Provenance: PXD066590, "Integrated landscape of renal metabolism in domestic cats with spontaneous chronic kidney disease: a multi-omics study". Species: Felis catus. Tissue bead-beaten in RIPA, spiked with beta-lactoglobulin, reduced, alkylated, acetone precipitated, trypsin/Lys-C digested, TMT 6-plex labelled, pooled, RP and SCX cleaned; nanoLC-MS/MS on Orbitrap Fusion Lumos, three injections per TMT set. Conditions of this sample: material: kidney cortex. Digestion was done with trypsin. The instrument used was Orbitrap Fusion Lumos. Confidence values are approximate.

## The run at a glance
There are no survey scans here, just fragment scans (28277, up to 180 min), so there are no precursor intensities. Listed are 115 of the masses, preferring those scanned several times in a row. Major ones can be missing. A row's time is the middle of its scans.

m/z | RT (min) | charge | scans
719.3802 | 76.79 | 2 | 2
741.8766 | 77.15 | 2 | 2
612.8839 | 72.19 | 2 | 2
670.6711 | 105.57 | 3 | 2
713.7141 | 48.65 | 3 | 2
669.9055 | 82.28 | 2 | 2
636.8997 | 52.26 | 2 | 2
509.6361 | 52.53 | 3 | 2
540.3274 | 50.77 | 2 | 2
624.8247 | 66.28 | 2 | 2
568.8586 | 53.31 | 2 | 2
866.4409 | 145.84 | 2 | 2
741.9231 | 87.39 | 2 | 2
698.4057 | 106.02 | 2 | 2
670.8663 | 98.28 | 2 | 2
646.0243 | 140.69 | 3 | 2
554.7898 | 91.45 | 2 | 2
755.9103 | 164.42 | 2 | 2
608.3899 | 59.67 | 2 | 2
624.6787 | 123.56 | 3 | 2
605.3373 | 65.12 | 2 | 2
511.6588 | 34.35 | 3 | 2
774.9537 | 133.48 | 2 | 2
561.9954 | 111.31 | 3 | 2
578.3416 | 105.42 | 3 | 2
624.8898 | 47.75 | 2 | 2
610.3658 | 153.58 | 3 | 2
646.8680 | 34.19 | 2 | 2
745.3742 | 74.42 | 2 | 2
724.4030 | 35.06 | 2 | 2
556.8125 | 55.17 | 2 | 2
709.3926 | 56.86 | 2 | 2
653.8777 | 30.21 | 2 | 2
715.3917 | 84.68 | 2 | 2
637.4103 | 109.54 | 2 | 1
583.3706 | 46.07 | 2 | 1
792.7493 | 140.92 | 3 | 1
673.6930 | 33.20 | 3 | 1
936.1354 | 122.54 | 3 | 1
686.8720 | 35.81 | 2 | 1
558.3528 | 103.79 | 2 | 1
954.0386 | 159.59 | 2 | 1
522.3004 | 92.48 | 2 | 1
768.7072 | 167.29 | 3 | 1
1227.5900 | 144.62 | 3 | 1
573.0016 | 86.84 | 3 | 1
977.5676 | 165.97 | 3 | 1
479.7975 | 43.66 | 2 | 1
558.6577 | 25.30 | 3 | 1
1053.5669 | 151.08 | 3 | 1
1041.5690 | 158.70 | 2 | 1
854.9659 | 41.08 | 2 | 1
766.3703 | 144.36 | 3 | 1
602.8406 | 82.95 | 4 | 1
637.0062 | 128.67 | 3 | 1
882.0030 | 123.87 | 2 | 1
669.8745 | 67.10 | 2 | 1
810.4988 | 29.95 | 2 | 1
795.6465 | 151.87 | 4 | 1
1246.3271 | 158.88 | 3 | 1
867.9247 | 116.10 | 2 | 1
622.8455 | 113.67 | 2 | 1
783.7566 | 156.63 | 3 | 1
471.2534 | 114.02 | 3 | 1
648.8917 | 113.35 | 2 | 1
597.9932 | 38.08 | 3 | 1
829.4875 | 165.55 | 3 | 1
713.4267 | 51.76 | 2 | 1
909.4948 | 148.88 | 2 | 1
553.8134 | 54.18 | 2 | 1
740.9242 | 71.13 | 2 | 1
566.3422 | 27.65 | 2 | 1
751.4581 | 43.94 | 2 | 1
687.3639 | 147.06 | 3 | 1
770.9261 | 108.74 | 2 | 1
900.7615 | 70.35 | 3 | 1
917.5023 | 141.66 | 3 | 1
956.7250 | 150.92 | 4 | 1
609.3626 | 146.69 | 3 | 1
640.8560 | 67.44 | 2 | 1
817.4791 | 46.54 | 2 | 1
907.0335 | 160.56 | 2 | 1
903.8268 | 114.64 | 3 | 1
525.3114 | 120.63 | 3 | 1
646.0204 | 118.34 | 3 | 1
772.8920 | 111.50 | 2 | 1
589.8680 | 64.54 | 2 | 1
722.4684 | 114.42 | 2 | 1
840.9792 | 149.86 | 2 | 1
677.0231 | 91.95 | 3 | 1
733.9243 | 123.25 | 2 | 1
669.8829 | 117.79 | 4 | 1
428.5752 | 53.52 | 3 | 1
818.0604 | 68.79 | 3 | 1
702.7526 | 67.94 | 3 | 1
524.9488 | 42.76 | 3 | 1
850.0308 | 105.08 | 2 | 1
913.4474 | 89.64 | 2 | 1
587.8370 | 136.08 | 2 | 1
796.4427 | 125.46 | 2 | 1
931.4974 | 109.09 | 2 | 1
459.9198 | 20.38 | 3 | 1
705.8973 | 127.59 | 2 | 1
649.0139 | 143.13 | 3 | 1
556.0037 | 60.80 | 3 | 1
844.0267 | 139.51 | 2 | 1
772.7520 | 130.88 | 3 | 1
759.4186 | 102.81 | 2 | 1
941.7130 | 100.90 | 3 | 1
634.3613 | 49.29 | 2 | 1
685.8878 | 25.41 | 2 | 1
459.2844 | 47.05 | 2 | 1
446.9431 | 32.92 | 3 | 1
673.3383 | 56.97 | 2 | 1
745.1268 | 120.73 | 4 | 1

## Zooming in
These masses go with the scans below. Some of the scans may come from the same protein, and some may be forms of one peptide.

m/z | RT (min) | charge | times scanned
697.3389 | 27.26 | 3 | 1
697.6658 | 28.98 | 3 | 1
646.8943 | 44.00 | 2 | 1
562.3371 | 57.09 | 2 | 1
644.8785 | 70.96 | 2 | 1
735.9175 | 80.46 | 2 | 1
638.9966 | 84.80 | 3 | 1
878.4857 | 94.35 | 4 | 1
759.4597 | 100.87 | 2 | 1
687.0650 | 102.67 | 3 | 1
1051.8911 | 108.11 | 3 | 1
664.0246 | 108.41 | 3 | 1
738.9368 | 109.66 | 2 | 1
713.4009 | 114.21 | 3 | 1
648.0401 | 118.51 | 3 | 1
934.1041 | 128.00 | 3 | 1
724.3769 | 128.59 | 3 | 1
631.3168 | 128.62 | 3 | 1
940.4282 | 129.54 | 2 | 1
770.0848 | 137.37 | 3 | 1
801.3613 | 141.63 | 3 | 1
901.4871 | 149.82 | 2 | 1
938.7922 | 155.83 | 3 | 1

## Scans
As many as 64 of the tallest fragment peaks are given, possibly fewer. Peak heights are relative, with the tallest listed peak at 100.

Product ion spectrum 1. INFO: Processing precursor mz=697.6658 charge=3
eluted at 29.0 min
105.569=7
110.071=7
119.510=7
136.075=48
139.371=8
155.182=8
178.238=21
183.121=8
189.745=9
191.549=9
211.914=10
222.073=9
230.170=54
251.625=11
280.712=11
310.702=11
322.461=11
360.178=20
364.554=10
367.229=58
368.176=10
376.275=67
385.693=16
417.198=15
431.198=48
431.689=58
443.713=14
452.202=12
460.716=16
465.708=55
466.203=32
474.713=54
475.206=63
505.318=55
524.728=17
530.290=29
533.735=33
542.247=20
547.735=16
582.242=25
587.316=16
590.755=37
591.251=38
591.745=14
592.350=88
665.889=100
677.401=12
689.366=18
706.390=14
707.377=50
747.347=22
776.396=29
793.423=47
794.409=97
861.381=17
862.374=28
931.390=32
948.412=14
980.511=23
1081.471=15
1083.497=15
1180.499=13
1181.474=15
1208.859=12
Putative peptide: [TMT6plex]-HYGC[Carbamidomethyl]NSYSVSN[Deamidated]SEK[TMT6plex] [75%]
From: Cathepsin B (CTSB, A0ABI7WT34), if the peptide is right
Matched peaks:
105.569=7 ?
110.071=7 Imm-H
119.510=7 ?
136.075=48 Imm-Y
139.371=8 ?
155.182=8 ?
178.238=21 ?
183.121=8 ?
189.745=9 ?
191.549=9 ?
211.914=10 ?
222.073=9 ?
230.170=54 whole tag
251.625=11 ?
280.712=11 ?
310.702=11 ?
322.461=11 ?
360.178=20 ?
364.554=10 ?
367.229=58 b1
368.176=10 ?
376.275=67 y1
385.693=16 ?
417.198=15 ?
431.198=48 b5^2
431.689=58 ?
443.713=14 ?
452.202=12 ?
460.716=16 ?
465.708=55 b6-H2O^2
466.203=32 b6-NH3^2
474.713=54 b6^2
475.206=63 ?
505.318=55 y2
524.728=17 ?
530.290=29 b2
533.735=33 ?
542.247=20 ?
547.735=16 b7-NH3^2
582.242=25 ?
587.316=16 b3
590.755=37 b8-H2O^2
591.251=38 b8-NH3^2
591.745=14 ?
592.350=88 y3
665.889=100 ?
677.401=12 ?
689.366=18 y4-H2O
706.390=14 ?
707.377=50 y4
747.347=22 b4
776.396=29 y5-H2O
793.423=47 ?
794.409=97 y5
861.381=17 b5
862.374=28 ?
931.390=32 b6-NH3
948.412=14 b6
980.511=23 y7
1081.471=15 ?
1083.497=15 ?
1180.499=13 b8-H2O
1181.474=15 ?
1208.859=12 ?

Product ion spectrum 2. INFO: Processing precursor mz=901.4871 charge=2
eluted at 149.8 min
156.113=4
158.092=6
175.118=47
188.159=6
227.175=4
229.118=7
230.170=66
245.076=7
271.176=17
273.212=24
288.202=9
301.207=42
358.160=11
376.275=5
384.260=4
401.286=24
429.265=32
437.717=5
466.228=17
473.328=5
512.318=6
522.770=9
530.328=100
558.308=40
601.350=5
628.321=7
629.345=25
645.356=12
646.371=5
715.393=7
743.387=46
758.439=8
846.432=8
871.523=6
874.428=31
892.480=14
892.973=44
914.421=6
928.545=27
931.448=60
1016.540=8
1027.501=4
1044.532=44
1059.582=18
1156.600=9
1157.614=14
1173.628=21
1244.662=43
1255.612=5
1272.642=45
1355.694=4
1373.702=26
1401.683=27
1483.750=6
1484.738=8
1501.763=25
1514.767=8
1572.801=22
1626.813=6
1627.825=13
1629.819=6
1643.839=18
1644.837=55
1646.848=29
Putative peptide: [TMT6plex]-AQEANMGLLDEILR [99%]
From: Saccharopine dehydrogenase (NAD(+), L-glutamate-forming) (AASS, A0ABI7W0N0)
Matched peaks:
156.113=4 ?
158.092=6 y1-NH3
175.118=47 y1
188.159=6 ?
227.175=4 int. LL
229.118=7 int. LD
230.170=66 whole tag
245.076=7 int. DE
271.176=17 y2-NH3
273.212=24 a1
288.202=9 y2
301.207=42 b1
358.160=11 int. LDE
376.275=5 ?
384.260=4 y3-NH3
401.286=24 y3
429.265=32 b2
437.717=5 ?
466.228=17 ?
473.328=5 ?
512.318=6 y4-H2O
522.770=9 ?
530.328=100 y4
558.308=40 b3
601.350=5 a4
628.321=7 ?
629.345=25 b4
645.356=12 y5
646.371=5 ?
715.393=7 a5
743.387=46 b5
758.439=8 y6
846.432=8 a6
871.523=6 y7
874.428=31 b6
892.480=14 precursor-H2O^2
892.973=44 precursor-NH3^2
914.421=6 b7-NH3
928.545=27 y8
931.448=60 b7
1016.540=8 a8
1027.501=4 b8-NH3
1044.532=44 b8
1059.582=18 y9
1156.600=9 y10-NH3
1157.614=14 b9
1173.628=21 y10
1244.662=43 y11
1255.612=5 b10-NH3
1272.642=45 b10
1355.694=4 y12-H2O
1373.702=26 y12
1401.683=27 b11
1483.750=6 y13-H2O
1484.738=8 y13-NH3
1501.763=25 y13
1514.767=8 b12
1572.801=22 ?
1626.813=6 ?
1627.825=13 ?
1629.819=6 ?
1643.839=18 ?
1644.837=55 ?
1646.848=29 ?

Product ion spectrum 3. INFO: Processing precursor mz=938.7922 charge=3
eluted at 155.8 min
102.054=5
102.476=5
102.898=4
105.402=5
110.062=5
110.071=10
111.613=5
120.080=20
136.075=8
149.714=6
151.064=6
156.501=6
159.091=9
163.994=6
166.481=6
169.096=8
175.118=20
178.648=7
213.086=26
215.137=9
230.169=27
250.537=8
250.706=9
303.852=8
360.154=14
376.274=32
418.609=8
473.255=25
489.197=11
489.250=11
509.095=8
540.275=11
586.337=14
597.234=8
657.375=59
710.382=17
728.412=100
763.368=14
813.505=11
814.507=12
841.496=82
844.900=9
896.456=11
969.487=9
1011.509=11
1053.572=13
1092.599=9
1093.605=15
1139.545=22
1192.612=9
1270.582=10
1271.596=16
Putative peptide: [TMT6plex]-QDLAAIPDFESGAMENWGLTTYR [99%]
From: Aminopeptidase (ERAP1, A0ABI7WVQ6)
Matched peaks:
102.054=5 Imm-E
102.476=5 ?
102.898=4 ?
105.402=5 ?
110.062=5 ?
110.071=10 ?
111.613=5 ?
120.080=20 Imm-F
136.075=8 Imm-Y
149.714=6 ?
151.064=6 ?
156.501=6 ?
159.091=9 Imm-W
163.994=6 ?
166.481=6 ?
169.096=8 ?
175.118=20 y1
178.648=7 ?
213.086=26 int. PD
215.137=9 int. LT
230.169=27 whole tag
250.537=8 ?
250.706=9 ?
303.852=8 ?
360.154=14 int. PDF
376.274=32 ?
418.609=8 ?
473.255=25 b2
489.197=11 int. PDFE
489.250=11 ?
509.095=8 ?
540.275=11 y4
586.337=14 b3
597.234=8 ?
657.375=59 b4
710.382=17 y6
728.412=100 b5
763.368=14 ?
813.505=11 a6
814.507=12 ?
841.496=82 b6
844.900=9 ?
896.456=11 y7
969.487=9 ?
1011.509=11 ?
1053.572=13 b8
1092.599=9 ?
1093.605=15 ?
1139.545=22 y9
1192.612=9 ?
1270.582=10 y10
1271.596=16 ?

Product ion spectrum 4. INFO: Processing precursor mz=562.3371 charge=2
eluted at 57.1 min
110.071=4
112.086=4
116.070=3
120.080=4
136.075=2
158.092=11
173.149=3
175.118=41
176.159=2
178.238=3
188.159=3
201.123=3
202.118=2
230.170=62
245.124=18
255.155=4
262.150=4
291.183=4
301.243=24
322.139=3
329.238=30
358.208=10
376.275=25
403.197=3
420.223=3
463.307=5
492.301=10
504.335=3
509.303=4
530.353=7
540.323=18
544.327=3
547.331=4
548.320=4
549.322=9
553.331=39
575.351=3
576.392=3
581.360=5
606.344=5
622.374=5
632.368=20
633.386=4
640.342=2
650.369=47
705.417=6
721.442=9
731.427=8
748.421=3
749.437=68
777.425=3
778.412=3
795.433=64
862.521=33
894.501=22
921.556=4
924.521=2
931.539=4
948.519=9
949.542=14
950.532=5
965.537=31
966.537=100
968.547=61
Putative peptide: [TMT6plex]-VYGTVLSR [99%]
From: Saccharopine dehydrogenase (NAD(+), L-glutamate-forming) (AASS, A0ABI7W0N0)
Matched peaks:
110.071=4 ?
112.086=4 Imm-R-NH3
116.070=3 ?
120.080=4 ?
136.075=2 Imm-Y
158.092=11 y1-NH3
173.149=3 ?
175.118=41 y1
176.159=2 ?
178.238=3 ?
188.159=3 ?
201.123=3 int. TV
202.118=2 ?
230.170=62 whole tag
245.124=18 y2-NH3
255.155=4 ?
262.150=4 y2
291.183=4 ?
301.243=24 a1
322.139=3 int. YGT
329.238=30 b1
358.208=10 y3-NH3
376.275=25 ?
403.197=3 ?
420.223=3 ?
463.307=5 ?
492.301=10 b2
504.335=3 ?
509.303=4 ?
530.353=7 ?
540.323=18 ?
544.327=3 ?
547.331=4 ?
548.320=4 ?
549.322=9 b3
553.331=39 precursor-H2O^2
575.351=3 y5
576.392=3 ?
581.360=5 ?
606.344=5 ?
622.374=5 a4
632.368=20 y6
633.386=4 ?
640.342=2 ?
650.369=47 b4
705.417=6 ?
721.442=9 a5
731.427=8 b5-H2O
748.421=3 ?
749.437=68 b5
777.425=3 y7-H2O
778.412=3 y7-NH3
795.433=64 y7
862.521=33 b6
894.501=22 ?
921.556=4 ?
924.521=2 ?
931.539=4 b7-H2O
948.519=9 ?
949.542=14 ?
950.532=5 ?
965.537=31 ?
966.537=100 ?
968.547=61 ?

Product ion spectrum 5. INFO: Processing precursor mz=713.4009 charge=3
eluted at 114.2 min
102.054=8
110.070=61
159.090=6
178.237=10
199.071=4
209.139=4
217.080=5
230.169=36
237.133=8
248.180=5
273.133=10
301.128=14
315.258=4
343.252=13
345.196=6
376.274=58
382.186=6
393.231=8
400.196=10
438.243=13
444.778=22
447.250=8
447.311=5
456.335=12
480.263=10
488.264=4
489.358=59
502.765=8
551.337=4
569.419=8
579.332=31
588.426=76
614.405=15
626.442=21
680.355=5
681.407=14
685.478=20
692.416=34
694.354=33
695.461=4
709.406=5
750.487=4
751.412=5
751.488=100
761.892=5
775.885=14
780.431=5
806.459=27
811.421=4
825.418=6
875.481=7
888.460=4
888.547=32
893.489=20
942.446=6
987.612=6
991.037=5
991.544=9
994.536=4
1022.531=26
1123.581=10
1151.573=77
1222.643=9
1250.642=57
Putative peptide: [TMT6plex]-YSVLNSEEVHYVIK[TMT6plex] [99%]
From: Dihydroxyacetone phosphate acyltransferase (GNPAT, A0ABI7XL19)
Matched peaks:
102.054=8 Imm-E
110.070=61 Imm-H
159.090=6 ?
178.237=10 ?
199.071=4 int. SE-H2O
209.139=4 int. VH-CO
217.080=5 int. SE
230.169=36 whole tag
237.133=8 int. VH
248.180=5 ?
273.133=10 int. HY-CO
301.128=14 int. HY
315.258=4 ?
343.252=13 ?
345.196=6 ?
376.274=58 y1
382.186=6 ?
393.231=8 b1
400.196=10 int. VHY
438.243=13 ?
444.778=22 y5^2
447.250=8 ?
447.311=5 ?
456.335=12 ?
480.263=10 b2
488.264=4 ?
489.358=59 y2
502.765=8 ?
551.337=4 a3
569.419=8 ?
579.332=31 b3
588.426=76 y3
614.405=15 ?
626.442=21 ?
680.355=5 ?
681.407=14 ?
685.478=20 ?
692.416=34 b4
694.354=33 b10^2
695.461=4 ?
709.406=5 ?
750.487=4 ?
751.412=5 ?
751.488=100 y4
761.892=5 ?
775.885=14 b11^2
780.431=5 y11^2
806.459=27 b5
811.421=4 ?
825.418=6 b12^2
875.481=7 b6-H2O
888.460=4 ?
888.547=32 y5
893.489=20 b6
942.446=6 ?
987.612=6 y6
991.037=5 ?
991.544=9 ?
994.536=4 a7
1022.531=26 b7
1123.581=10 a8
1151.573=77 b8
1222.643=9 a9
1250.642=57 b9

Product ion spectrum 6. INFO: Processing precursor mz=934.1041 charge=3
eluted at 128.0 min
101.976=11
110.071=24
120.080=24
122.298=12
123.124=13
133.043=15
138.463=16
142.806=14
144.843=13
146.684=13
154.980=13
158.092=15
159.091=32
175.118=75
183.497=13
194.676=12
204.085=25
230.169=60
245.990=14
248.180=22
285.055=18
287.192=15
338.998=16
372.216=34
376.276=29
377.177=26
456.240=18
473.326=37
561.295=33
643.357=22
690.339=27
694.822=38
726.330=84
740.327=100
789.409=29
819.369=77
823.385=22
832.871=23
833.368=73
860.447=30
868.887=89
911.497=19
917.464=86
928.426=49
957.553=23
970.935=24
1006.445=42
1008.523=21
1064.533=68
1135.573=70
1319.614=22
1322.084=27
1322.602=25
Putative peptide: [TMT6plex]-EIRDQGSC[Carbamidomethyl]GSC[Carbamidomethyl]WAFGAVEAISDR [99%]
From: Cathepsin B (CTSB, A0ABI7WT34)
Matched peaks:
101.976=11 ?
110.071=24 ?
120.080=24 Imm-F
122.298=12 ?
123.124=13 ?
133.043=15 Imm-C(cam)
138.463=16 ?
142.806=14 ?
144.843=13 ?
146.684=13 ?
154.980=13 ?
158.092=15 y1-NH3
159.091=32 Imm-W
175.118=75 y1
183.497=13 ?
194.676=12 ?
204.085=25 ?
230.169=60 whole tag
245.990=14 ?
248.180=22 ?
285.055=18 ?
287.192=15 ?
338.998=16 ?
372.216=34 b4^2
376.276=29 ?
377.177=26 y3
456.240=18 b6-NH3^2
473.326=37 ?
561.295=33 y5
643.357=22 ?
690.339=27 y6
694.822=38 ?
726.330=84 ?
740.327=100 b11^2
789.409=29 y7
819.369=77 ?
823.385=22 ?
832.871=23 ?
833.368=73 b12^2
860.447=30 y8
868.887=89 b13^2
911.497=19 ?
917.464=86 y9
928.426=49 precursor-NH3^3
957.553=23 ?
970.935=24 b15^2
1006.445=42 b16^2
1008.523=21 ?
1064.533=68 y10
1135.573=70 y11
1319.614=22 b10
1322.084=27 ?
1322.602=25 ?

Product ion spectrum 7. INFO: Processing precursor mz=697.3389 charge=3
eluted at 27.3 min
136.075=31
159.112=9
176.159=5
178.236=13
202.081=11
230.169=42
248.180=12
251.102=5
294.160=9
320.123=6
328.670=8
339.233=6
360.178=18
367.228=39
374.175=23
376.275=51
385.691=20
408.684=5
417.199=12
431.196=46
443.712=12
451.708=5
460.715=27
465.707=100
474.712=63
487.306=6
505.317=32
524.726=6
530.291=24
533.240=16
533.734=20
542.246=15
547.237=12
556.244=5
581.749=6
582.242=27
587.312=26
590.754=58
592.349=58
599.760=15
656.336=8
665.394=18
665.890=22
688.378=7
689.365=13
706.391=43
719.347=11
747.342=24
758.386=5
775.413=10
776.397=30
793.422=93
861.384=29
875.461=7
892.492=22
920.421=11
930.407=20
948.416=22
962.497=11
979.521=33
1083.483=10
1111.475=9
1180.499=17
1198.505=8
Putative peptide: [TMT6plex]-HYGC[Carbamidomethyl]NSYSVSNSEK[TMT6plex] [99%]
From: Cathepsin B (CTSB, A0ABI7WT34)
Matched peaks:
136.075=31 Imm-Y
159.112=9 ?
176.159=5 ?
178.236=13 ?
202.081=11 int. NS
230.169=42 whole tag
248.180=12 ?
251.102=5 int. SY
294.160=9 b3^2
320.123=6 ?
328.670=8 ?
339.233=6 a1
360.178=18 ?
367.228=39 b1
374.175=23 b4^2
376.275=51 y1
385.691=20 ?
408.684=5 ?
417.199=12 ?
431.196=46 b5^2
443.712=12 ?
451.708=5 ?
460.715=27 ?
465.707=100 b6-H2O^2
474.712=63 b6^2
487.306=6 y2-H2O
505.317=32 y2
524.726=6 ?
530.291=24 b2
533.240=16 ?
533.734=20 ?
542.246=15 ?
547.237=12 b7-H2O^2
556.244=5 b7^2
581.749=6 ?
582.242=27 ?
587.312=26 b3
590.754=58 b8-H2O^2
592.349=58 y3
599.760=15 b8^2
656.336=8 ?
665.394=18 ?
665.890=22 ?
688.378=7 y4-H2O
689.365=13 y4-NH3
706.391=43 y4
719.347=11 a4
747.342=24 b4
758.386=5 ?
775.413=10 y5-H2O
776.397=30 y5-NH3
793.422=93 y5
861.384=29 b5
875.461=7 y6-NH3
892.492=22 y6
920.421=11 a6
930.407=20 b6-H2O
948.416=22 b6
962.497=11 y7-NH3
979.521=33 y7
1083.483=10 a7
1111.475=9 b7
1180.499=17 b8-H2O
1198.505=8 b8

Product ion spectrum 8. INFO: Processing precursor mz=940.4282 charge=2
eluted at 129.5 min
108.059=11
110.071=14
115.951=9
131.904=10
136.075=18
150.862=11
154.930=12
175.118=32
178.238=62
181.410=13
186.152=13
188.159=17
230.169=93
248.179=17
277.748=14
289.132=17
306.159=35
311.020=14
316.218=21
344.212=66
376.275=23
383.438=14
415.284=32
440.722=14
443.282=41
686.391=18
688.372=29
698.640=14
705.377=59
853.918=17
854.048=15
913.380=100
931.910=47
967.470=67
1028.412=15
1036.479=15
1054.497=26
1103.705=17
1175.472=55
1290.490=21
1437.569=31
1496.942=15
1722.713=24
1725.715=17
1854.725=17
Putative peptide: [TMT6plex]-NVFDFDSYNNEMR [99%]
From: VWFA domain-containing protein (VWA8, A0ABI7Y807)
Matched peaks:
108.059=11 ?
110.071=14 ?
115.951=9 ?
131.904=10 ?
136.075=18 Imm-Y
150.862=11 ?
154.930=12 ?
175.118=32 y1
178.238=62 ?
181.410=13 ?
186.152=13 ?
188.159=17 ?
230.169=93 whole tag
248.179=17 ?
277.748=14 ?
289.132=17 y2-NH3
306.159=35 y2
311.020=14 ?
316.218=21 a1
344.212=66 b1
376.275=23 ?
383.438=14 ?
415.284=32 a2
440.722=14 ?
443.282=41 b2
686.391=18 ?
688.372=29 ?
698.640=14 ?
705.377=59 b4
853.918=17 ?
854.048=15 ?
913.380=100 y7
931.910=47 precursor-NH3^2
967.470=67 b6
1028.412=15 y8
1036.479=15 b7-H2O
1054.497=26 b7
1103.705=17 ?
1175.472=55 y9
1290.490=21 y10
1437.569=31 y11
1496.942=15 ?
1722.713=24 ?
1725.715=17 ?
1854.725=17 ?

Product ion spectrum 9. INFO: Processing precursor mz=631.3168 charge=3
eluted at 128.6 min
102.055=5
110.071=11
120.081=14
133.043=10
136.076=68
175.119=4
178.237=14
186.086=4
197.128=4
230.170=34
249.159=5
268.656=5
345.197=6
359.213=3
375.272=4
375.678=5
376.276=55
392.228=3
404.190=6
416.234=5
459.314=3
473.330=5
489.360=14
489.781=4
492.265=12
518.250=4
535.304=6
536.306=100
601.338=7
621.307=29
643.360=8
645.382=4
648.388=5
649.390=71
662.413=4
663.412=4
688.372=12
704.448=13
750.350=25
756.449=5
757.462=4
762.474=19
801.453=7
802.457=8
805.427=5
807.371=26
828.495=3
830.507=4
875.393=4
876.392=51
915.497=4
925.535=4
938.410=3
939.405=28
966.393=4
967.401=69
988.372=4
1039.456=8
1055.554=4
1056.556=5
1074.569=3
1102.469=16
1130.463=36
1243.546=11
Putative peptide: [TMT6plex]-DFEEGC[Carbamidomethyl]YLLC[Carbamidomethyl]K[TMT6plex] [99%]
From: Dihydroxyacetone phosphate acyltransferase (GNPAT, A0ABI7XL19)
Matched peaks:
102.055=5 Imm-E
110.071=11 ?
120.081=14 Imm-F
133.043=10 Imm-C(cam)
136.076=68 Imm-Y
175.119=4 ?
178.237=14 ?
186.086=4 ?
197.128=4 ?
230.170=34 whole tag
249.159=5 ?
268.656=5 y2^2
345.197=6 b1
359.213=3 ?
375.272=4 ?
375.678=5 ?
376.276=55 y1
392.228=3 ?
404.190=6 ?
416.234=5 ?
459.314=3 ?
473.330=5 ?
489.360=14 ?
489.781=4 ?
492.265=12 b2
518.250=4 ?
535.304=6 ?
536.306=100 y2
601.338=7 ?
621.307=29 b3
643.360=8 ?
645.382=4 ?
648.388=5 ?
649.390=71 y3
662.413=4 ?
663.412=4 ?
688.372=12 ?
704.448=13 ?
750.350=25 b4
756.449=5 ?
757.462=4 ?
762.474=19 y4
801.453=7 ?
802.457=8 ?
805.427=5 ?
807.371=26 b5
828.495=3 ?
830.507=4 ?
875.393=4 ?
876.392=51 ?
915.497=4 ?
925.535=4 y5
938.410=3 ?
939.405=28 a6
966.393=4 ?
967.401=69 b6
988.372=4 ?
1039.456=8 ?
1055.554=4 ?
1056.556=5 ?
1074.569=3 ?
1102.469=16 a7
1130.463=36 b7
1243.546=11 b8

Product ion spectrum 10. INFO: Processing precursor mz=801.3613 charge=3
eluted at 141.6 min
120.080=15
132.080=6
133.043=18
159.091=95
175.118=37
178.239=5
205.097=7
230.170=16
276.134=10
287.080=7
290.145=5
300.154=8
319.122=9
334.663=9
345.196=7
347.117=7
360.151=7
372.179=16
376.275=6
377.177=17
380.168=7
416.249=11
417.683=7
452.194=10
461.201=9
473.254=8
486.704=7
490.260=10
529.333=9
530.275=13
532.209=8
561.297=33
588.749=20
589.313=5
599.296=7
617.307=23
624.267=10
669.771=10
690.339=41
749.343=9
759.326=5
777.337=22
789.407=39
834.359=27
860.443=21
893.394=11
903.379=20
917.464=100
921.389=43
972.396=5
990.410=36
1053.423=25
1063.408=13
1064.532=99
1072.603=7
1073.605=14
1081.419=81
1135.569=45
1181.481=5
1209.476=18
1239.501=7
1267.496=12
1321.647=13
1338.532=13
Against scan 6, this peptide measures about 398.23 Da lighter. The peaks in common include that scan's y3, y5, y6, y7, y8, y9, y10 and y11. Moved by the same mass: that scan's b10 to 921.389 (b7 here).
Putative peptide: [TMT6plex]-DQGSC[Carbamidomethyl]GSC[Carbamidomethyl]WAFGAVEAISDR [99%]
From: Cathepsin B (CTSB, A0ABI7WT34)
Matched peaks:
120.080=15 Imm-F
132.080=6 ?
133.043=18 Imm-C(cam)
159.091=95 Imm-W
175.118=37 y1
178.239=5 ?
205.097=7 int. FG
230.170=16 whole tag
276.134=10 int. AFG
287.080=7 ?
290.145=5 y2
300.154=8 int. AVE
319.122=9 int. C[Carbamidomethyl]W-CO
334.663=9 ?
345.196=7 b1
347.117=7 int. C[Carbamidomethyl]W
360.151=7 y3-NH3
372.179=16 ?
376.275=6 ?
377.177=17 y3
380.168=7 ?
416.249=11 ?
417.683=7 ?
452.194=10 ?
461.201=9 ?
473.254=8 b2
486.704=7 ?
490.260=10 y4
529.333=9 ?
530.275=13 b3
532.209=8 ?
561.297=33 y5
588.749=20 ?
589.313=5 a4
599.296=7 b4-H2O
617.307=23 b4
624.267=10 ?
669.771=10 ?
690.339=41 y6
749.343=9 a5
759.326=5 b5-H2O
777.337=22 b5
789.407=39 y7
834.359=27 b6
860.443=21 y8
893.394=11 a7
903.379=20 b7-H2O
917.464=100 y9
921.389=43 b7
972.396=5 ?
990.410=36 ?
1053.423=25 a8
1063.408=13 b8-H2O
1064.532=99 y10
1072.603=7 ?
1073.605=14 ?
1081.419=81 b8
1135.569=45 y11
1181.481=5 ?
1209.476=18 ?
1239.501=7 a9
1267.496=12 b9
1321.647=13 y12
1338.532=13 b10

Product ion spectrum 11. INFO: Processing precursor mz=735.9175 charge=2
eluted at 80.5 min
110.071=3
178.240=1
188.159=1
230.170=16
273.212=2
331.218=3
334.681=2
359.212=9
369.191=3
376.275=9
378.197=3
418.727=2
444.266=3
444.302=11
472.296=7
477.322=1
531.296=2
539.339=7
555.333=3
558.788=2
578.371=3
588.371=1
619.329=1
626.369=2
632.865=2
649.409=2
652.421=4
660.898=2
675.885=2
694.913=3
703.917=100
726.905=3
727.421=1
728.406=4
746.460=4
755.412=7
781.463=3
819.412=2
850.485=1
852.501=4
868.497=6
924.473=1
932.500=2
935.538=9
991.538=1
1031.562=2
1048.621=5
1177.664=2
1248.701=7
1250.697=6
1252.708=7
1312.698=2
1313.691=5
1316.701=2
Putative peptide: [TMT6plex]-EIM[Oxidation]AEIYK[TMT6plex] [99%]
From: Cathepsin B (CTSB, A0ABI7WT34)
Matched peaks:
110.071=3 ?
178.240=1 ?
188.159=1 ?
230.170=16 whole tag
273.212=2 ?
331.218=3 a1
334.681=2 ?
359.212=9 b1
369.191=3 ?
376.275=9 y1
378.197=3 ?
418.727=2 ?
444.266=3 ?
444.302=11 a2
472.296=7 b2
477.322=1 ?
531.296=2 ?
539.339=7 y2
555.333=3 b3-CH4SO
558.788=2 ?
578.371=3 ?
588.371=1 ?
619.329=1 b3
626.369=2 b4-CH4SO
632.865=2 ?
649.409=2 ?
652.421=4 y3
660.898=2 ?
675.885=2 ?
694.913=3 ?
703.917=100 precursor-CH4SO^2
726.905=3 precursor-H2O^2
727.421=1 ?
728.406=4 ?
746.460=4 ?
755.412=7 b5-CH4SO
781.463=3 y4
819.412=2 b5
850.485=1 ?
852.501=4 y5
868.497=6 b6-CH4SO
924.473=1 ?
932.500=2 b6
935.538=9 y6-CH4SO
991.538=1 ?
1031.562=2 b7-CH4SO
1048.621=5 y7-CH4SO
1177.664=2 ?
1248.701=7 ?
1250.697=6 ?
1252.708=7 ?
1312.698=2 ?
1313.691=5 ?
1316.701=2 ?

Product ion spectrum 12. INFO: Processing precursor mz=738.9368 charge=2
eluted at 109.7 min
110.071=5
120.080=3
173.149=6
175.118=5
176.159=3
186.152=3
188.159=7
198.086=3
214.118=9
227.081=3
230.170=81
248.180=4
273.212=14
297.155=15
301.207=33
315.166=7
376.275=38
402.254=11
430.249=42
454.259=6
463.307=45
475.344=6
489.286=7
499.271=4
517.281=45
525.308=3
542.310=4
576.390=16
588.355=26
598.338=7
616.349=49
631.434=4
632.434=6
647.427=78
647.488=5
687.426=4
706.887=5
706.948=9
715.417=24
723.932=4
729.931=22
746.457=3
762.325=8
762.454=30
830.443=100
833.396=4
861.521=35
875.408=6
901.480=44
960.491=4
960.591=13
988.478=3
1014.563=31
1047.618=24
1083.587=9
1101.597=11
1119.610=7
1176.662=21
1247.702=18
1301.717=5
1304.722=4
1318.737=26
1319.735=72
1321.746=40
Putative peptide: [TMT6plex]-AESVVDALSK[TMT6plex] [99%]
From: Saccharopine dehydrogenase (NAD(+), L-glutamate-forming) (AASS, A0ABI7W0N0)
Matched peaks:
110.071=5 ?
120.080=3 ?
173.149=6 ?
175.118=5 ?
176.159=3 ?
186.152=3 ?
188.159=7 ?
198.086=3 ?
214.118=9 ?
227.081=3 ?
230.170=81 whole tag
248.180=4 ?
273.212=14 a1
297.155=15 ?
301.207=33 b1
315.166=7 ?
376.275=38 y1
402.254=11 a2
430.249=42 b2
454.259=6 ?
463.307=45 y2
475.344=6 ?
489.286=7 a3
499.271=4 b3-H2O
517.281=45 b3
525.308=3 ?
542.310=4 ?
576.390=16 y3
588.355=26 a4
598.338=7 b4-H2O
616.349=49 b4
631.434=4 ?
632.434=6 ?
647.427=78 y4
647.488=5 ?
687.426=4 a5
706.887=5 ?
706.948=9 ?
715.417=24 b5
723.932=4 ?
729.931=22 precursor-H2O^2
746.457=3 ?
762.325=8 ?
762.454=30 y5
830.443=100 b6
833.396=4 ?
861.521=35 y6
875.408=6 ?
901.480=44 b7
960.491=4 ?
960.591=13 y7
988.478=3 ?
1014.563=31 b8
1047.618=24 y8
1083.587=9 b9-H2O
1101.597=11 b9
1119.610=7 ?
1176.662=21 y9
1247.702=18 ?
1301.717=5 ?
1304.722=4 ?
1318.737=26 ?
1319.735=72 ?
1321.746=40 ?

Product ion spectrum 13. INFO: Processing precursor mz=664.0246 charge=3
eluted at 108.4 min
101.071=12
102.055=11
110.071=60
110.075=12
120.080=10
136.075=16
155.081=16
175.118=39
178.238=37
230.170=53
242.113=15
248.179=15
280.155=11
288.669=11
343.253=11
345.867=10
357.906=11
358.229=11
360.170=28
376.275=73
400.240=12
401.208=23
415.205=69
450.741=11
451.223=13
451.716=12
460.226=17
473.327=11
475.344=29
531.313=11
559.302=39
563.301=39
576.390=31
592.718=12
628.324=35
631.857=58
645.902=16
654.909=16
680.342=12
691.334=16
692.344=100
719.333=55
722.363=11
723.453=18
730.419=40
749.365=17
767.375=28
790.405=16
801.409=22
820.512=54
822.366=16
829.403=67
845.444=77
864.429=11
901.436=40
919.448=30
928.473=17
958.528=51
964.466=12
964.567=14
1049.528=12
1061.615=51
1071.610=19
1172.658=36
Putative peptide: [TMT6plex]-QSNC[Carbamidomethyl]VTLLDTNQIVR [99%]
From: VWFA domain-containing protein (VWA8, A0ABI7Y807)
Matched peaks:
101.071=12 Imm-Q
102.055=11 ?
110.071=60 ?
110.075=12 ?
120.080=10 ?
136.075=16 ?
155.081=16 ?
175.118=39 y1
178.238=37 ?
230.170=53 whole tag
242.113=15 ?
248.179=15 ?
280.155=11 ?
288.669=11 ?
343.253=11 ?
345.867=10 ?
357.906=11 ?
358.229=11 b1
360.170=28 ?
376.275=73 ?
400.240=12 ?
401.208=23 ?
415.205=69 ?
450.741=11 ?
451.223=13 ?
451.716=12 ?
460.226=17 ?
473.327=11 ?
475.344=29 ?
531.313=11 ?
559.302=39 b3
563.301=39 ?
576.390=31 ?
592.718=12 ?
628.324=35 ?
631.857=58 ?
645.902=16 ?
654.909=16 ?
680.342=12 ?
691.334=16 a4
692.344=100 ?
719.333=55 b4
722.363=11 ?
723.453=18 ?
730.419=40 y6
749.365=17 ?
767.375=28 ?
790.405=16 ?
801.409=22 ?
820.512=54 ?
822.366=16 ?
829.403=67 ?
845.444=77 y7
864.429=11 ?
901.436=40 b6-H2O
919.448=30 b6
928.473=17 ?
958.528=51 y8
964.466=12 ?
964.567=14 ?
1049.528=12 ?
1061.615=51 ?
1071.610=19 y9
1172.658=36 y10
Another precursor seems to contribute: [TMT6plex]-FADEHVPGSPFTVK[TMT6plex] (3+), giving 376.275 y1 | 475.344 y2 | 563.301 b3 | 576.390 y3 | 692.344 b4 | 820.512 y5 | 829.403 b5 | 928.473 b6 | 964.567 y7 | 1061.615 y8

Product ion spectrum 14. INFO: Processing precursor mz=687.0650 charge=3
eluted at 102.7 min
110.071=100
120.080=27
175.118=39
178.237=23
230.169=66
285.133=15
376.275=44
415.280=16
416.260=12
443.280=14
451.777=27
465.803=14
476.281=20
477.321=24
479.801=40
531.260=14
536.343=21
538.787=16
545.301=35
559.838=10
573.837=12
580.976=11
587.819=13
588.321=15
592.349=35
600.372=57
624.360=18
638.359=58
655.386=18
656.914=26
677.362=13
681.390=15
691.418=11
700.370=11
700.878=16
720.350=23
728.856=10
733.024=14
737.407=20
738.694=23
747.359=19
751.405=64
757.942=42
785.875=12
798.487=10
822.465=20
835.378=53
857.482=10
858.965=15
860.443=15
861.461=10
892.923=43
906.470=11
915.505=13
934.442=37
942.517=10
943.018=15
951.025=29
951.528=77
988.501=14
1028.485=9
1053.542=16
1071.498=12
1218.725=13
Putative peptide: [TMT6plex]-LK[TMT6plex]EELQLSDEQLR [99%]
From: VWFA domain-containing protein (VWA8, A0ABI7Y807)
Matched peaks:
110.071=100 ?
120.080=27 ?
175.118=39 y1
178.237=23 ?
230.169=66 whole tag
285.133=15 ?
376.275=44 ?
415.280=16 b3^2
416.260=12 y3
443.280=14 ?
451.777=27 ?
465.803=14 ?
476.281=20 ?
477.321=24 ?
479.801=40 b4^2
531.260=14 ?
536.343=21 b5^2
538.787=16 ?
545.301=35 y4
559.838=10 ?
573.837=12 ?
580.976=11 ?
587.819=13 ?
588.321=15 ?
592.349=35 ?
600.372=57 b6^2
624.360=18 ?
638.359=58 ?
655.386=18 ?
656.914=26 b7^2
677.362=13 ?
681.390=15 precursor-NH3^3
691.418=11 b8-H2O^2
700.370=11 ?
700.878=16 ?
720.350=23 ?
728.856=10 ?
733.024=14 ?
737.407=20 ?
738.694=23 ?
747.359=19 y6
751.405=64 ?
757.942=42 b9^2
785.875=12 ?
798.487=10 ?
822.465=20 b10^2
835.378=53 ?
857.482=10 ?
858.965=15 y12^2
860.443=15 y7
861.461=10 ?
892.923=43 ?
906.470=11 ?
915.505=13 ?
934.442=37 ?
942.517=10 ?
943.018=15 ?
951.025=29 ?
951.528=77 ?
988.501=14 y8
1028.485=9 ?
1053.542=16 ?
1071.498=12 ?
1218.725=13 ?

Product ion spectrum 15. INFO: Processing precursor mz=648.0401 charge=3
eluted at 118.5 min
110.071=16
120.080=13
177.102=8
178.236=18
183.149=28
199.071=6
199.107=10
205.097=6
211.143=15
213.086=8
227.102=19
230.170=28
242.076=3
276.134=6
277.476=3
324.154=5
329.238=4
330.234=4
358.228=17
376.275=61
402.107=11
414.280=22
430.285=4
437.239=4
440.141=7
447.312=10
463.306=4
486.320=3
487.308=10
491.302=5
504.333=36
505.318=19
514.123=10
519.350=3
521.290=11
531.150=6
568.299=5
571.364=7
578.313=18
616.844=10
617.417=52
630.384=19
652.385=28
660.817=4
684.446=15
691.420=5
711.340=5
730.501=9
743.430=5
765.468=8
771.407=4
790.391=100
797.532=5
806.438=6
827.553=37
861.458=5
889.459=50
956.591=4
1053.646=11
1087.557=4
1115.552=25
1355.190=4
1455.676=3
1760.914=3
Putative peptide: [TMT6plex]-QYGPDVPEPILQK[TMT6plex] [99%]
From: VWFA domain-containing protein (VWA8, A0ABI7Y807)
Matched peaks:
110.071=16 ?
120.080=13 ?
177.102=8 ?
178.236=18 ?
183.149=28 int. PI-CO
199.071=6 ?
199.107=10 int. PE-CO
205.097=6 ?
211.143=15 int. PI
213.086=8 int. PD
227.102=19 int. PE
230.170=28 whole tag
242.076=3 ?
276.134=6 ?
277.476=3 ?
324.154=5 int. PEP
329.238=4 ?
330.234=4 a1
358.228=17 b1
376.275=61 y1
402.107=11 ?
414.280=22 y5^2
430.285=4 ?
437.239=4 int. PEPI
440.141=7 ?
447.312=10 ?
463.306=4 ?
486.320=3 y2-H2O
487.308=10 y2-NH3
491.302=5 ?
504.333=36 y2
505.318=19 ?
514.123=10 ?
519.350=3 ?
521.290=11 b2
531.150=6 ?
568.299=5 ?
571.364=7 ?
578.313=18 b3
616.844=10 ?
617.417=52 y3
630.384=19 ?
652.385=28 ?
660.817=4 ?
684.446=15 ?
691.420=5 ?
711.340=5 ?
730.501=9 y4
743.430=5 ?
765.468=8 ?
771.407=4 ?
790.391=100 b5
797.532=5 ?
806.438=6 ?
827.553=37 y5
861.458=5 ?
889.459=50 b6
956.591=4 y6
1053.646=11 y7
1087.557=4 a8
1115.552=25 b8
1355.190=4 ?
1455.676=3 ?
1760.914=3 ?

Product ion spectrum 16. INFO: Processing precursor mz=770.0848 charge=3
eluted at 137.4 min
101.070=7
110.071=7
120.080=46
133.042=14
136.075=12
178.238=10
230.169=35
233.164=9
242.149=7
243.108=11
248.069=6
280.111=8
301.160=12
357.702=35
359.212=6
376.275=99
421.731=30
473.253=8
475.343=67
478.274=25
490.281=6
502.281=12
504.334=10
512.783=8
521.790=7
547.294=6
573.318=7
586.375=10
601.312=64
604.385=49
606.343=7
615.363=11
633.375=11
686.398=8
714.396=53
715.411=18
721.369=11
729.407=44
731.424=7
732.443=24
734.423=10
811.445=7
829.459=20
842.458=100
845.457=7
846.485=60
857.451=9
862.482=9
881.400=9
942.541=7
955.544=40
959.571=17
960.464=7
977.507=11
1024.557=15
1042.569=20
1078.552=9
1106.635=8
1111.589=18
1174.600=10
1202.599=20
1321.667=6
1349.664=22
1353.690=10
Putative peptide: [TMT6plex]-ENQLQLSC[Carbamidomethyl]FINQEVK[TMT6plex] [99%]
From: Ubiquitin carboxyl-terminal hydrolase (USP14, A0ABI7WMJ3)
Matched peaks:
101.070=7 Imm-Q
110.071=7 ?
120.080=46 Imm-F
133.042=14 Imm-C(cam)
136.075=12 ?
178.238=10 ?
230.169=35 whole tag
233.164=9 ?
242.149=7 int. QL
243.108=11 int. NQ
248.069=6 int. SC[Carbamidomethyl]
280.111=8 ?
301.160=12 ?
357.702=35 ?
359.212=6 b1
376.275=99 y1
421.731=30 ?
473.253=8 b2
475.343=67 y2
478.274=25 ?
490.281=6 ?
502.281=12 ?
504.334=10 ?
512.783=8 ?
521.790=7 ?
547.294=6 ?
573.318=7 a3
586.375=10 y3-H2O
601.312=64 b3
604.385=49 y3
606.343=7 ?
615.363=11 ?
633.375=11 ?
686.398=8 a4
714.396=53 b4
715.411=18 y4-NH3
721.369=11 ?
729.407=44 ?
731.424=7 ?
732.443=24 y4
734.423=10 ?
811.445=7 ?
829.459=20 y5-NH3
842.458=100 b5
845.457=7 y12-H2O^2
846.485=60 y5
857.451=9 ?
862.482=9 ?
881.400=9 ?
942.541=7 y6-NH3
955.544=40 b6
959.571=17 y6
960.464=7 ?
977.507=11 ?
1024.557=15 b7-H2O
1042.569=20 b7
1078.552=9 ?
1106.635=8 y7
1111.589=18 ?
1174.600=10 a8
1202.599=20 b8
1321.667=6 a9
1349.664=22 b9
1353.690=10 y9
Another precursor seems to contribute: [TMT6plex]-TFQDC[Carbamidomethyl]YSSMFLSHWDR (3+), giving 606.343 b3 | 721.369 b4 | 881.400 b5 | 960.464 y7

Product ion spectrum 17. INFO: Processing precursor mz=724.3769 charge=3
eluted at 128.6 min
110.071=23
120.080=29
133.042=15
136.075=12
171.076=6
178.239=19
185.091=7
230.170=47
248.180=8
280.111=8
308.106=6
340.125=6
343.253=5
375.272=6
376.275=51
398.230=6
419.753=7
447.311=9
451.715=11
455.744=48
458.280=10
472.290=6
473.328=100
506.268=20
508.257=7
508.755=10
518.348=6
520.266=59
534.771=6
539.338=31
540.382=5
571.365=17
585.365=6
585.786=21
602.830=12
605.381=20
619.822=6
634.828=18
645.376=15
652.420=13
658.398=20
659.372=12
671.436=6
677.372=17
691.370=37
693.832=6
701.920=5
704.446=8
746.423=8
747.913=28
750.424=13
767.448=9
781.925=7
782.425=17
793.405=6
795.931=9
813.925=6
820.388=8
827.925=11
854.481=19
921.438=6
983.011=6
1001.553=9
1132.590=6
Putative peptide: [TMT6plex]-DLISHDEMFSDIYK[TMT6plex] [98%]
From: Translationally-controlled tumor protein (TPT1, A0ABI7ZQR2)
Matched peaks:
110.071=23 Imm-H
120.080=29 Imm-F
133.042=15 ?
136.075=12 Imm-Y
171.076=6 ?
178.239=19 ?
185.091=7 ?
230.170=47 whole tag
248.180=8 ?
280.111=8 ?
308.106=6 ?
340.125=6 int. SHD
343.253=5 ?
375.272=6 ?
376.275=51 y1
398.230=6 b5^2
419.753=7 ?
447.311=9 ?
451.715=11 ?
455.744=48 b6^2
458.280=10 b2
472.290=6 ?
473.328=100 ?
506.268=20 ?
508.257=7 ?
508.755=10 ?
518.348=6 ?
520.266=59 b7^2
534.771=6 ?
539.338=31 y2
540.382=5 ?
571.365=17 b3
585.365=6 ?
585.786=21 b8^2
602.830=12 ?
605.381=20 ?
619.822=6 ?
634.828=18 ?
645.376=15 ?
652.420=13 y3
658.398=20 b4
659.372=12 ?
671.436=6 ?
677.372=17 ?
691.370=37 ?
693.832=6 b10-H2O^2
701.920=5 ?
704.446=8 ?
746.423=8 ?
747.913=28 ?
750.424=13 y4-NH3
767.448=9 y4
781.925=7 ?
782.425=17 ?
793.405=6 ?
795.931=9 ?
813.925=6 ?
820.388=8 ?
827.925=11 ?
854.481=19 y5
921.438=6 ?
983.011=6 ?
1001.553=9 y6
1132.590=6 y7

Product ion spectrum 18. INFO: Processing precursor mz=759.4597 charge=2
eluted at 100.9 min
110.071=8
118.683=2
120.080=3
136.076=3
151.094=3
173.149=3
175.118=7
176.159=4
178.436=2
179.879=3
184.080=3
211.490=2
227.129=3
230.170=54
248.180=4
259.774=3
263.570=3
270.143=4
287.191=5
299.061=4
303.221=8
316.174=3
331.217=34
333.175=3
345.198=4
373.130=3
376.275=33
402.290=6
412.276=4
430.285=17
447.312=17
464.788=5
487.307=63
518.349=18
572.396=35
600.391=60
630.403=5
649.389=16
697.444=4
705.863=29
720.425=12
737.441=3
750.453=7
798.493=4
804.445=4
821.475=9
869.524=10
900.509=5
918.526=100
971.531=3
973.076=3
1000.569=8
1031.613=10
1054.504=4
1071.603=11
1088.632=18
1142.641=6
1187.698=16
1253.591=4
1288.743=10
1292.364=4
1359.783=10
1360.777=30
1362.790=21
Putative peptide: [TMT6plex]-TVGLPTAMAAK[TMT6plex] [99%]
From: Saccharopine dehydrogenase (NAD(+), L-glutamate-forming) (AASS, A0ABI7W0N0)
Matched peaks:
110.071=8 ?
118.683=2 ?
120.080=3 ?
136.076=3 ?
151.094=3 ?
173.149=3 ?
175.118=7 ?
176.159=4 ?
178.436=2 ?
179.879=3 ?
184.080=3 ?
211.490=2 ?
227.129=3 ?
230.170=54 whole tag
248.180=4 ?
259.774=3 ?
263.570=3 ?
270.143=4 int. PTA
287.191=5 ?
299.061=4 ?
303.221=8 a1
316.174=3 ?
331.217=34 b1
333.175=3 ?
345.198=4 ?
373.130=3 ?
376.275=33 y1
402.290=6 a2
412.276=4 b2-H2O
430.285=17 b2
447.312=17 y2
464.788=5 ?
487.307=63 b3
518.349=18 y3
572.396=35 a4
600.391=60 b4
630.403=5 ?
649.389=16 y4
697.444=4 b5
705.863=29 ?
720.425=12 y5
737.441=3 ?
750.453=7 precursor-H2O^2
798.493=4 b6
804.445=4 y6-NH3
821.475=9 y6
869.524=10 b7
900.509=5 y7-H2O
918.526=100 y7
971.531=3 ?
973.076=3 ?
1000.569=8 b8
1031.613=10 y8
1054.504=4 ?
1071.603=11 b9
1088.632=18 y9
1142.641=6 b10
1187.698=16 y10
1253.591=4 ?
1288.743=10 ?
1292.364=4 ?
1359.783=10 ?
1360.777=30 ?
1362.790=21 ?

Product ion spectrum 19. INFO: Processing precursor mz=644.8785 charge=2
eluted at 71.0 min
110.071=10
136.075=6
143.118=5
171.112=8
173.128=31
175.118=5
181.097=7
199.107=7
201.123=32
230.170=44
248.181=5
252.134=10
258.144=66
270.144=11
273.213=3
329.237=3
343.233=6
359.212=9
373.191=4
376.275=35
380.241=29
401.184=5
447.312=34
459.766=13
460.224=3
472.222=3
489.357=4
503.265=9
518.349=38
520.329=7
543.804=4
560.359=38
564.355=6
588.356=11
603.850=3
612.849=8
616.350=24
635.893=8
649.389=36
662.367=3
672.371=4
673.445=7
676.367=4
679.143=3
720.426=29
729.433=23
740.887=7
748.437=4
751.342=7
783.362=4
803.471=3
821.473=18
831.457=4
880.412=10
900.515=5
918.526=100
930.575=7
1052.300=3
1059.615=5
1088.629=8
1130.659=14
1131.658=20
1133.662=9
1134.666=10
Against scan 18, the neutral mass is about 229.16 Da lighter. Recurring here: scan 18's y1, y2, y3, y4, y5, y6, y7 and y9. Moved by the same mass: that scan's b2 to 201.123, b3 to 258.144.
Putative peptide: TVGLPTAMAAK[TMT6plex] [99%]
From: Saccharopine dehydrogenase (NAD(+), L-glutamate-forming) (AASS, A0ABI7W0N0)
Matched peaks:
110.071=10 ?
136.075=6 ?
143.118=5 int. GL-CO
171.112=8 int. GL
173.128=31 a2
175.118=5 ?
181.097=7 int. PT-H2O
199.107=7 int. PT
201.123=32 b2
230.170=44 whole tag
248.181=5 ?
252.134=10 int. PTA-H2O
258.144=66 b3
270.144=11 int. PTA
273.213=3 ?
329.237=3 ?
343.233=6 ?
359.212=9 ?
373.191=4 ?
376.275=35 y1
380.241=29 ?
401.184=5 int. PTAM
447.312=34 y2
459.766=13 y7^2
460.224=3 ?
472.222=3 int. PTAMA
489.357=4 ?
503.265=9 ?
518.349=38 y3
520.329=7 ?
543.804=4 ?
560.359=38 ?
564.355=6 ?
588.356=11 ?
603.850=3 ?
612.849=8 ?
616.350=24 ?
635.893=8 ?
649.389=36 y4
662.367=3 ?
672.371=4 ?
673.445=7 ?
676.367=4 ?
679.143=3 ?
720.426=29 y5
729.433=23 ?
740.887=7 ?
748.437=4 ?
751.342=7 ?
783.362=4 ?
803.471=3 y6-H2O
821.473=18 y6
831.457=4 ?
880.412=10 ?
900.515=5 y7-H2O
918.526=100 y7
930.575=7 ?
1052.300=3 ?
1059.615=5 ?
1088.629=8 y9
1130.659=14 ?
1131.658=20 ?
1133.662=9 ?
1134.666=10 ?

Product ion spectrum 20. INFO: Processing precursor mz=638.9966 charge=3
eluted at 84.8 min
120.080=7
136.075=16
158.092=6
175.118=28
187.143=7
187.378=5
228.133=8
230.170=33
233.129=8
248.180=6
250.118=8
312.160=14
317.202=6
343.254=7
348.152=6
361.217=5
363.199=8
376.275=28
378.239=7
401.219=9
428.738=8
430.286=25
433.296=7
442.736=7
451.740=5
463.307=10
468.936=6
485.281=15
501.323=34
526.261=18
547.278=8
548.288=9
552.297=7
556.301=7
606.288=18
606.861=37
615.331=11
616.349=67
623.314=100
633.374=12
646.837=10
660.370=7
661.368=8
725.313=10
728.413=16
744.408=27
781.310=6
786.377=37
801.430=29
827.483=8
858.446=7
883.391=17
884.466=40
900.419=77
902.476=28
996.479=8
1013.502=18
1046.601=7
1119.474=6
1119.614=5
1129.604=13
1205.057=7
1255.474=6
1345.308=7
Putative peptide: [TMT6plex]-SLADQGTINYPYSTR [99%]
From: VWFA domain-containing protein (VWA8, A0ABI7Y807)
Matched peaks:
120.080=7 ?
136.075=16 Imm-Y
158.092=6 y1-NH3
175.118=28 y1
187.143=7 ?
187.378=5 ?
228.133=8 int. IN
230.170=33 whole tag
233.129=8 ?
248.180=6 ?
250.118=8 ?
312.160=14 y5^2
317.202=6 b1
343.254=7 ?
348.152=6 int. PYS
361.217=5 ?
363.199=8 y3
376.275=28 ?
378.239=7 ?
401.219=9 ?
428.738=8 ?
430.286=25 b2
433.296=7 ?
442.736=7 ?
451.740=5 ?
463.307=10 ?
468.936=6 ?
485.281=15 ?
501.323=34 b3
526.261=18 y4
547.278=8 ?
548.288=9 ?
552.297=7 ?
556.301=7 ?
606.288=18 y5-NH3
606.861=37 ?
615.331=11 ?
616.349=67 b4
623.314=100 y5
633.374=12 ?
646.837=10 ?
660.370=7 ?
661.368=8 ?
725.313=10 ?
728.413=16 ?
744.408=27 b5
781.310=6 ?
786.377=37 y6
801.430=29 b6
827.483=8 ?
858.446=7 ?
883.391=17 y7-NH3
884.466=40 b7-H2O
900.419=77 y7
902.476=28 b7
996.479=8 y8-NH3
1013.502=18 y8
1046.601=7 ?
1119.474=6 ?
1119.614=5 ?
1129.604=13 b9
1205.057=7 ?
1255.474=6 ?
1345.308=7 ?

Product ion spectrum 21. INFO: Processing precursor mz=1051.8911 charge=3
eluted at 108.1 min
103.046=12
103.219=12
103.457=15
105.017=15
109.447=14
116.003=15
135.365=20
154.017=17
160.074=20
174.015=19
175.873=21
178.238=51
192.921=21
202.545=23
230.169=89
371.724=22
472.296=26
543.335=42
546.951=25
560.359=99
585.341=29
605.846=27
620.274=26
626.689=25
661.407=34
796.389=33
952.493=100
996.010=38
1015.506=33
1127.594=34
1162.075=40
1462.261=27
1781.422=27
Putative peptide: [TMT6plex]-LEAIEDDSVK[TMT6plex]ETDSSSASAVTPSK[TMT6plex] [90%]
From: Ubiquitin carboxyl-terminal hydrolase (USP14, A0ABI7WMJ3)
Matched peaks:
103.046=12 ?
103.219=12 ?
103.457=15 ?
105.017=15 ?
109.447=14 ?
116.003=15 ?
135.365=20 ?
154.017=17 ?
160.074=20 ?
174.015=19 ?
175.873=21 ?
178.238=51 ?
192.921=21 ?
202.545=23 ?
230.169=89 whole tag
371.724=22 ?
472.296=26 b2
543.335=42 b3
546.951=25 ?
560.359=99 y3
585.341=29 ?
605.846=27 ?
620.274=26 ?
626.689=25 ?
661.407=34 y4
796.389=33 ?
952.493=100 b13^2
996.010=38 b14^2
1015.506=33 b7
1127.594=34 y18^2
1162.075=40 b18^2
1462.261=27 ?
1781.422=27 ?

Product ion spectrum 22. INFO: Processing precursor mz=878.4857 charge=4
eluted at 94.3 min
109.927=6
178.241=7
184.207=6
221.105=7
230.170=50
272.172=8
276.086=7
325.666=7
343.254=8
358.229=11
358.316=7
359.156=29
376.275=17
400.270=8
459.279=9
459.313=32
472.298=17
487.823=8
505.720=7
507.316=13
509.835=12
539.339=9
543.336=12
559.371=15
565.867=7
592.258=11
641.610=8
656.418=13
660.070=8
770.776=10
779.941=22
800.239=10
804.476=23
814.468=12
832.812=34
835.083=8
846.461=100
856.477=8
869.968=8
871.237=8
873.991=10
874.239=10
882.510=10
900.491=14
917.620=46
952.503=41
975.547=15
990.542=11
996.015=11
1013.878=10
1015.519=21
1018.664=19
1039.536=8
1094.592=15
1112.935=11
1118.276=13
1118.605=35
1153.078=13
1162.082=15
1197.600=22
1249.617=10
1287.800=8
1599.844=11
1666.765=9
Compared with scan 21, the neutral mass is about 357.26 Da heavier. Recurring here: that scan's b2, b3, b7, b13^2, b14^2 and b18^2. Moved by the same mass: scan 21's y3 to 917.620 (y4 here), y4 to 1018.664 (y5 here).
Putative peptide: [TMT6plex]-LEAIEDDSVK[TMT6plex]ETDSSSASAVTPSK[TMT6plex]K[TMT6plex] [99%]
From: Ubiquitin carboxyl-terminal hydrolase (USP14, A0ABI7WMJ3)
Matched peaks:
109.927=6 ?
178.241=7 ?
184.207=6 ?
221.105=7 ?
230.170=50 whole tag
272.172=8 ?
276.086=7 ?
325.666=7 ?
343.254=8 b1
358.229=11 ?
358.316=7 ?
359.156=29 ?
376.275=17 y1
400.270=8 ?
459.279=9 ?
459.313=32 y4^2
472.298=17 b2
487.823=8 ?
505.720=7 ?
507.316=13 ?
509.835=12 y5^2
539.339=9 ?
543.336=12 b3
559.371=15 y6^2
565.867=7 ?
592.258=11 ?
641.610=8 ?
656.418=13 b4
660.070=8 ?
770.776=10 y16^3
779.941=22 b10^2
800.239=10 ?
804.476=23 y12^2
814.468=12 ?
832.812=34 y18^3
835.083=8 ?
846.461=100 ?
856.477=8 ?
869.968=8 ?
871.237=8 ?
873.991=10 precursor-H2O^4
874.239=10 precursor-NH3^4
882.510=10 ?
900.491=14 b6
917.620=46 y4
952.503=41 b13^2
975.547=15 ?
990.542=11 ?
996.015=11 b14^2
1013.878=10 y23^3
1015.519=21 b7
1018.664=19 y5
1039.536=8 b15^2
1094.592=15 ?
1112.935=11 ?
1118.276=13 ?
1118.605=35 ?
1153.078=13 b18-H2O^2
1162.082=15 b18^2
1197.600=22 b19^2
1249.617=10 ?
1287.800=8 ?
1599.844=11 ?
1666.765=9 ?

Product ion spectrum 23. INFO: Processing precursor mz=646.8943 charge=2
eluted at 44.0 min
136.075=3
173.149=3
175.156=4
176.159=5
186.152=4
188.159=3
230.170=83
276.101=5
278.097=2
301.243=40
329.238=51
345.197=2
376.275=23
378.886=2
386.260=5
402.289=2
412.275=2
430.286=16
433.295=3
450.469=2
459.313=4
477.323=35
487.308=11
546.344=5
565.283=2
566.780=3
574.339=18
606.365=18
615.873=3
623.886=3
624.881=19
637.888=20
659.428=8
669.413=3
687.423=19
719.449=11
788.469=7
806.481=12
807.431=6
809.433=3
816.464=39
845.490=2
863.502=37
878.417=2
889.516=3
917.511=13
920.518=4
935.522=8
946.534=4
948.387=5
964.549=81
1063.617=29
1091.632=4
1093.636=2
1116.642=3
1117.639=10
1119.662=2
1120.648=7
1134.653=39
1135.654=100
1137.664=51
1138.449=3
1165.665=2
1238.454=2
Putative peptide: [TMT6plex]-VTGSLETK[TMT6plex] [99%]
From: Non-selective voltage-gated ion channel VDAC1 (VDAC2, A0ABI8A0Q6)
Matched peaks:
136.075=3 ?
173.149=3 ?
175.156=4 ?
176.159=5 ?
186.152=4 ?
188.159=3 ?
230.170=83 whole tag
276.101=5 ?
278.097=2 ?
301.243=40 a1
329.238=51 b1
345.197=2 ?
376.275=23 y1
378.886=2 ?
386.260=5 ?
402.289=2 a2
412.275=2 b2-H2O
430.286=16 b2
433.295=3 ?
450.469=2 ?
459.313=4 a3
477.323=35 y2
487.308=11 b3
546.344=5 a4
565.283=2 ?
566.780=3 ?
574.339=18 b4
606.365=18 y3
615.873=3 ?
623.886=3 ?
624.881=19 ?
637.888=20 precursor-H2O^2
659.428=8 a5
669.413=3 b5-H2O
687.423=19 b5
719.449=11 y4
788.469=7 y5-H2O
806.481=12 y5
807.431=6 ?
809.433=3 ?
816.464=39 b6
845.490=2 y6-H2O
863.502=37 y6
878.417=2 ?
889.516=3 a7
917.511=13 b7
920.518=4 ?
935.522=8 ?
946.534=4 y7-H2O
948.387=5 ?
964.549=81 y7
1063.617=29 ?
1091.632=4 ?
1093.636=2 ?
1116.642=3 ?
1117.639=10 ?
1119.662=2 ?
1120.648=7 ?
1134.653=39 ?
1135.654=100 ?
1137.664=51 ?
1138.449=3 ?
1165.665=2 ?
1238.454=2 ?

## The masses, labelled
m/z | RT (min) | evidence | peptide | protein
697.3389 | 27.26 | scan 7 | [TMT6plex]-HYGC[Carbamidomethyl]NSYSVSNSEK[TMT6plex] | CTSB
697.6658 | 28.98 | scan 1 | [TMT6plex]-HYGC[Carbamidomethyl]NSYSVSN[Deamidated]SEK[TMT6plex] (uncertain) | CTSB, if the peptide is right
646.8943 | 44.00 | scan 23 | [TMT6plex]-VTGSLETK[TMT6plex] | VDAC2
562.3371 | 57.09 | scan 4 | [TMT6plex]-VYGTVLSR | AASS
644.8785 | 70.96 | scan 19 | TVGLPTAMAAK[TMT6plex] | AASS
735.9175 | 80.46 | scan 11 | [TMT6plex]-EIM[Oxidation]AEIYK[TMT6plex] | CTSB
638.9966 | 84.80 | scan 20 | [TMT6plex]-SLADQGTINYPYSTR | VWA8
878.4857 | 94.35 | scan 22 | [TMT6plex]-LEAIEDDSVK[TMT6plex]ETDSSSASAVTPSK[TMT6plex]K[TMT6plex] | USP14
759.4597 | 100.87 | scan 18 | [TMT6plex]-TVGLPTAMAAK[TMT6plex] | AASS
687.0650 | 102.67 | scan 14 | [TMT6plex]-LK[TMT6plex]EELQLSDEQLR | VWA8
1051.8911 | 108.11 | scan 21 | [TMT6plex]-LEAIEDDSVK[TMT6plex]ETDSSSASAVTPSK[TMT6plex] | USP14
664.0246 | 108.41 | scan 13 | [TMT6plex]-QSNC[Carbamidomethyl]VTLLDTNQIVR | VWA8
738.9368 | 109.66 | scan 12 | [TMT6plex]-AESVVDALSK[TMT6plex] | AASS
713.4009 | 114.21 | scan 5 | [TMT6plex]-YSVLNSEEVHYVIK[TMT6plex] | GNPAT
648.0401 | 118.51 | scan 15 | [TMT6plex]-QYGPDVPEPILQK[TMT6plex] | VWA8
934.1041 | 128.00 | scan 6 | [TMT6plex]-EIRDQGSC[Carbamidomethyl]GSC[Carbamidomethyl]WAFGAVEAISDR | CTSB
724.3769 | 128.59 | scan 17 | [TMT6plex]-DLISHDEMFSDIYK[TMT6plex] | TPT1
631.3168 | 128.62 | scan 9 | [TMT6plex]-DFEEGC[Carbamidomethyl]YLLC[Carbamidomethyl]K[TMT6plex] | GNPAT
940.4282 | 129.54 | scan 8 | [TMT6plex]-NVFDFDSYNNEMR | VWA8
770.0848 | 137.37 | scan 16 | [TMT6plex]-ENQLQLSC[Carbamidomethyl]FINQEVK[TMT6plex] | USP14
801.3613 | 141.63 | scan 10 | [TMT6plex]-DQGSC[Carbamidomethyl]GSC[Carbamidomethyl]WAFGAVEAISDR | CTSB
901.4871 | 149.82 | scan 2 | [TMT6plex]-AQEANMGLLDEILR | AASS
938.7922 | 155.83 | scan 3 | [TMT6plex]-QDLAAIPDFESGAMENWGLTTYR | ERAP1

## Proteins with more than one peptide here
- Scans 2, 4, 12, 18 and 19: 4 peptides of Saccharopine dehydrogenase (NAD(+), L-glutamate-forming) (AASS, A0ABI7W0N0). These scans cover residues 188-201, 333-340, 884-893 and 946-956 of its 999 residues.
- Scans 5 and 9: 2 peptides of Dihydroxyacetone phosphate acyltransferase (GNPAT, A0ABI7XL19). These scans cover residues 73-86 and 535-545 of its 680 residues.
- Scans 6, 7, 10 and 11: 4 peptides of Cathepsin B (CTSB, A0ABI7WT34). These scans cover residues 98-120 and 224-245 of its 339 residues. Scan 1 may belong here too.
- Scans 8, 13, 14, 15 and 20: 5 peptides of VWFA domain-containing protein (VWA8, A0ABI7Y807). These scans cover residues 553-565, 942-954, 964-978, 1001-1013 and 1413-1427 of its 1906 residues.
- Scans 16, 21 and 22: 3 peptides of Ubiquitin carboxyl-terminal hydrolase (USP14, A0ABI7WMJ3). These scans cover residues 294-318 and 349-363 of its 573 residues.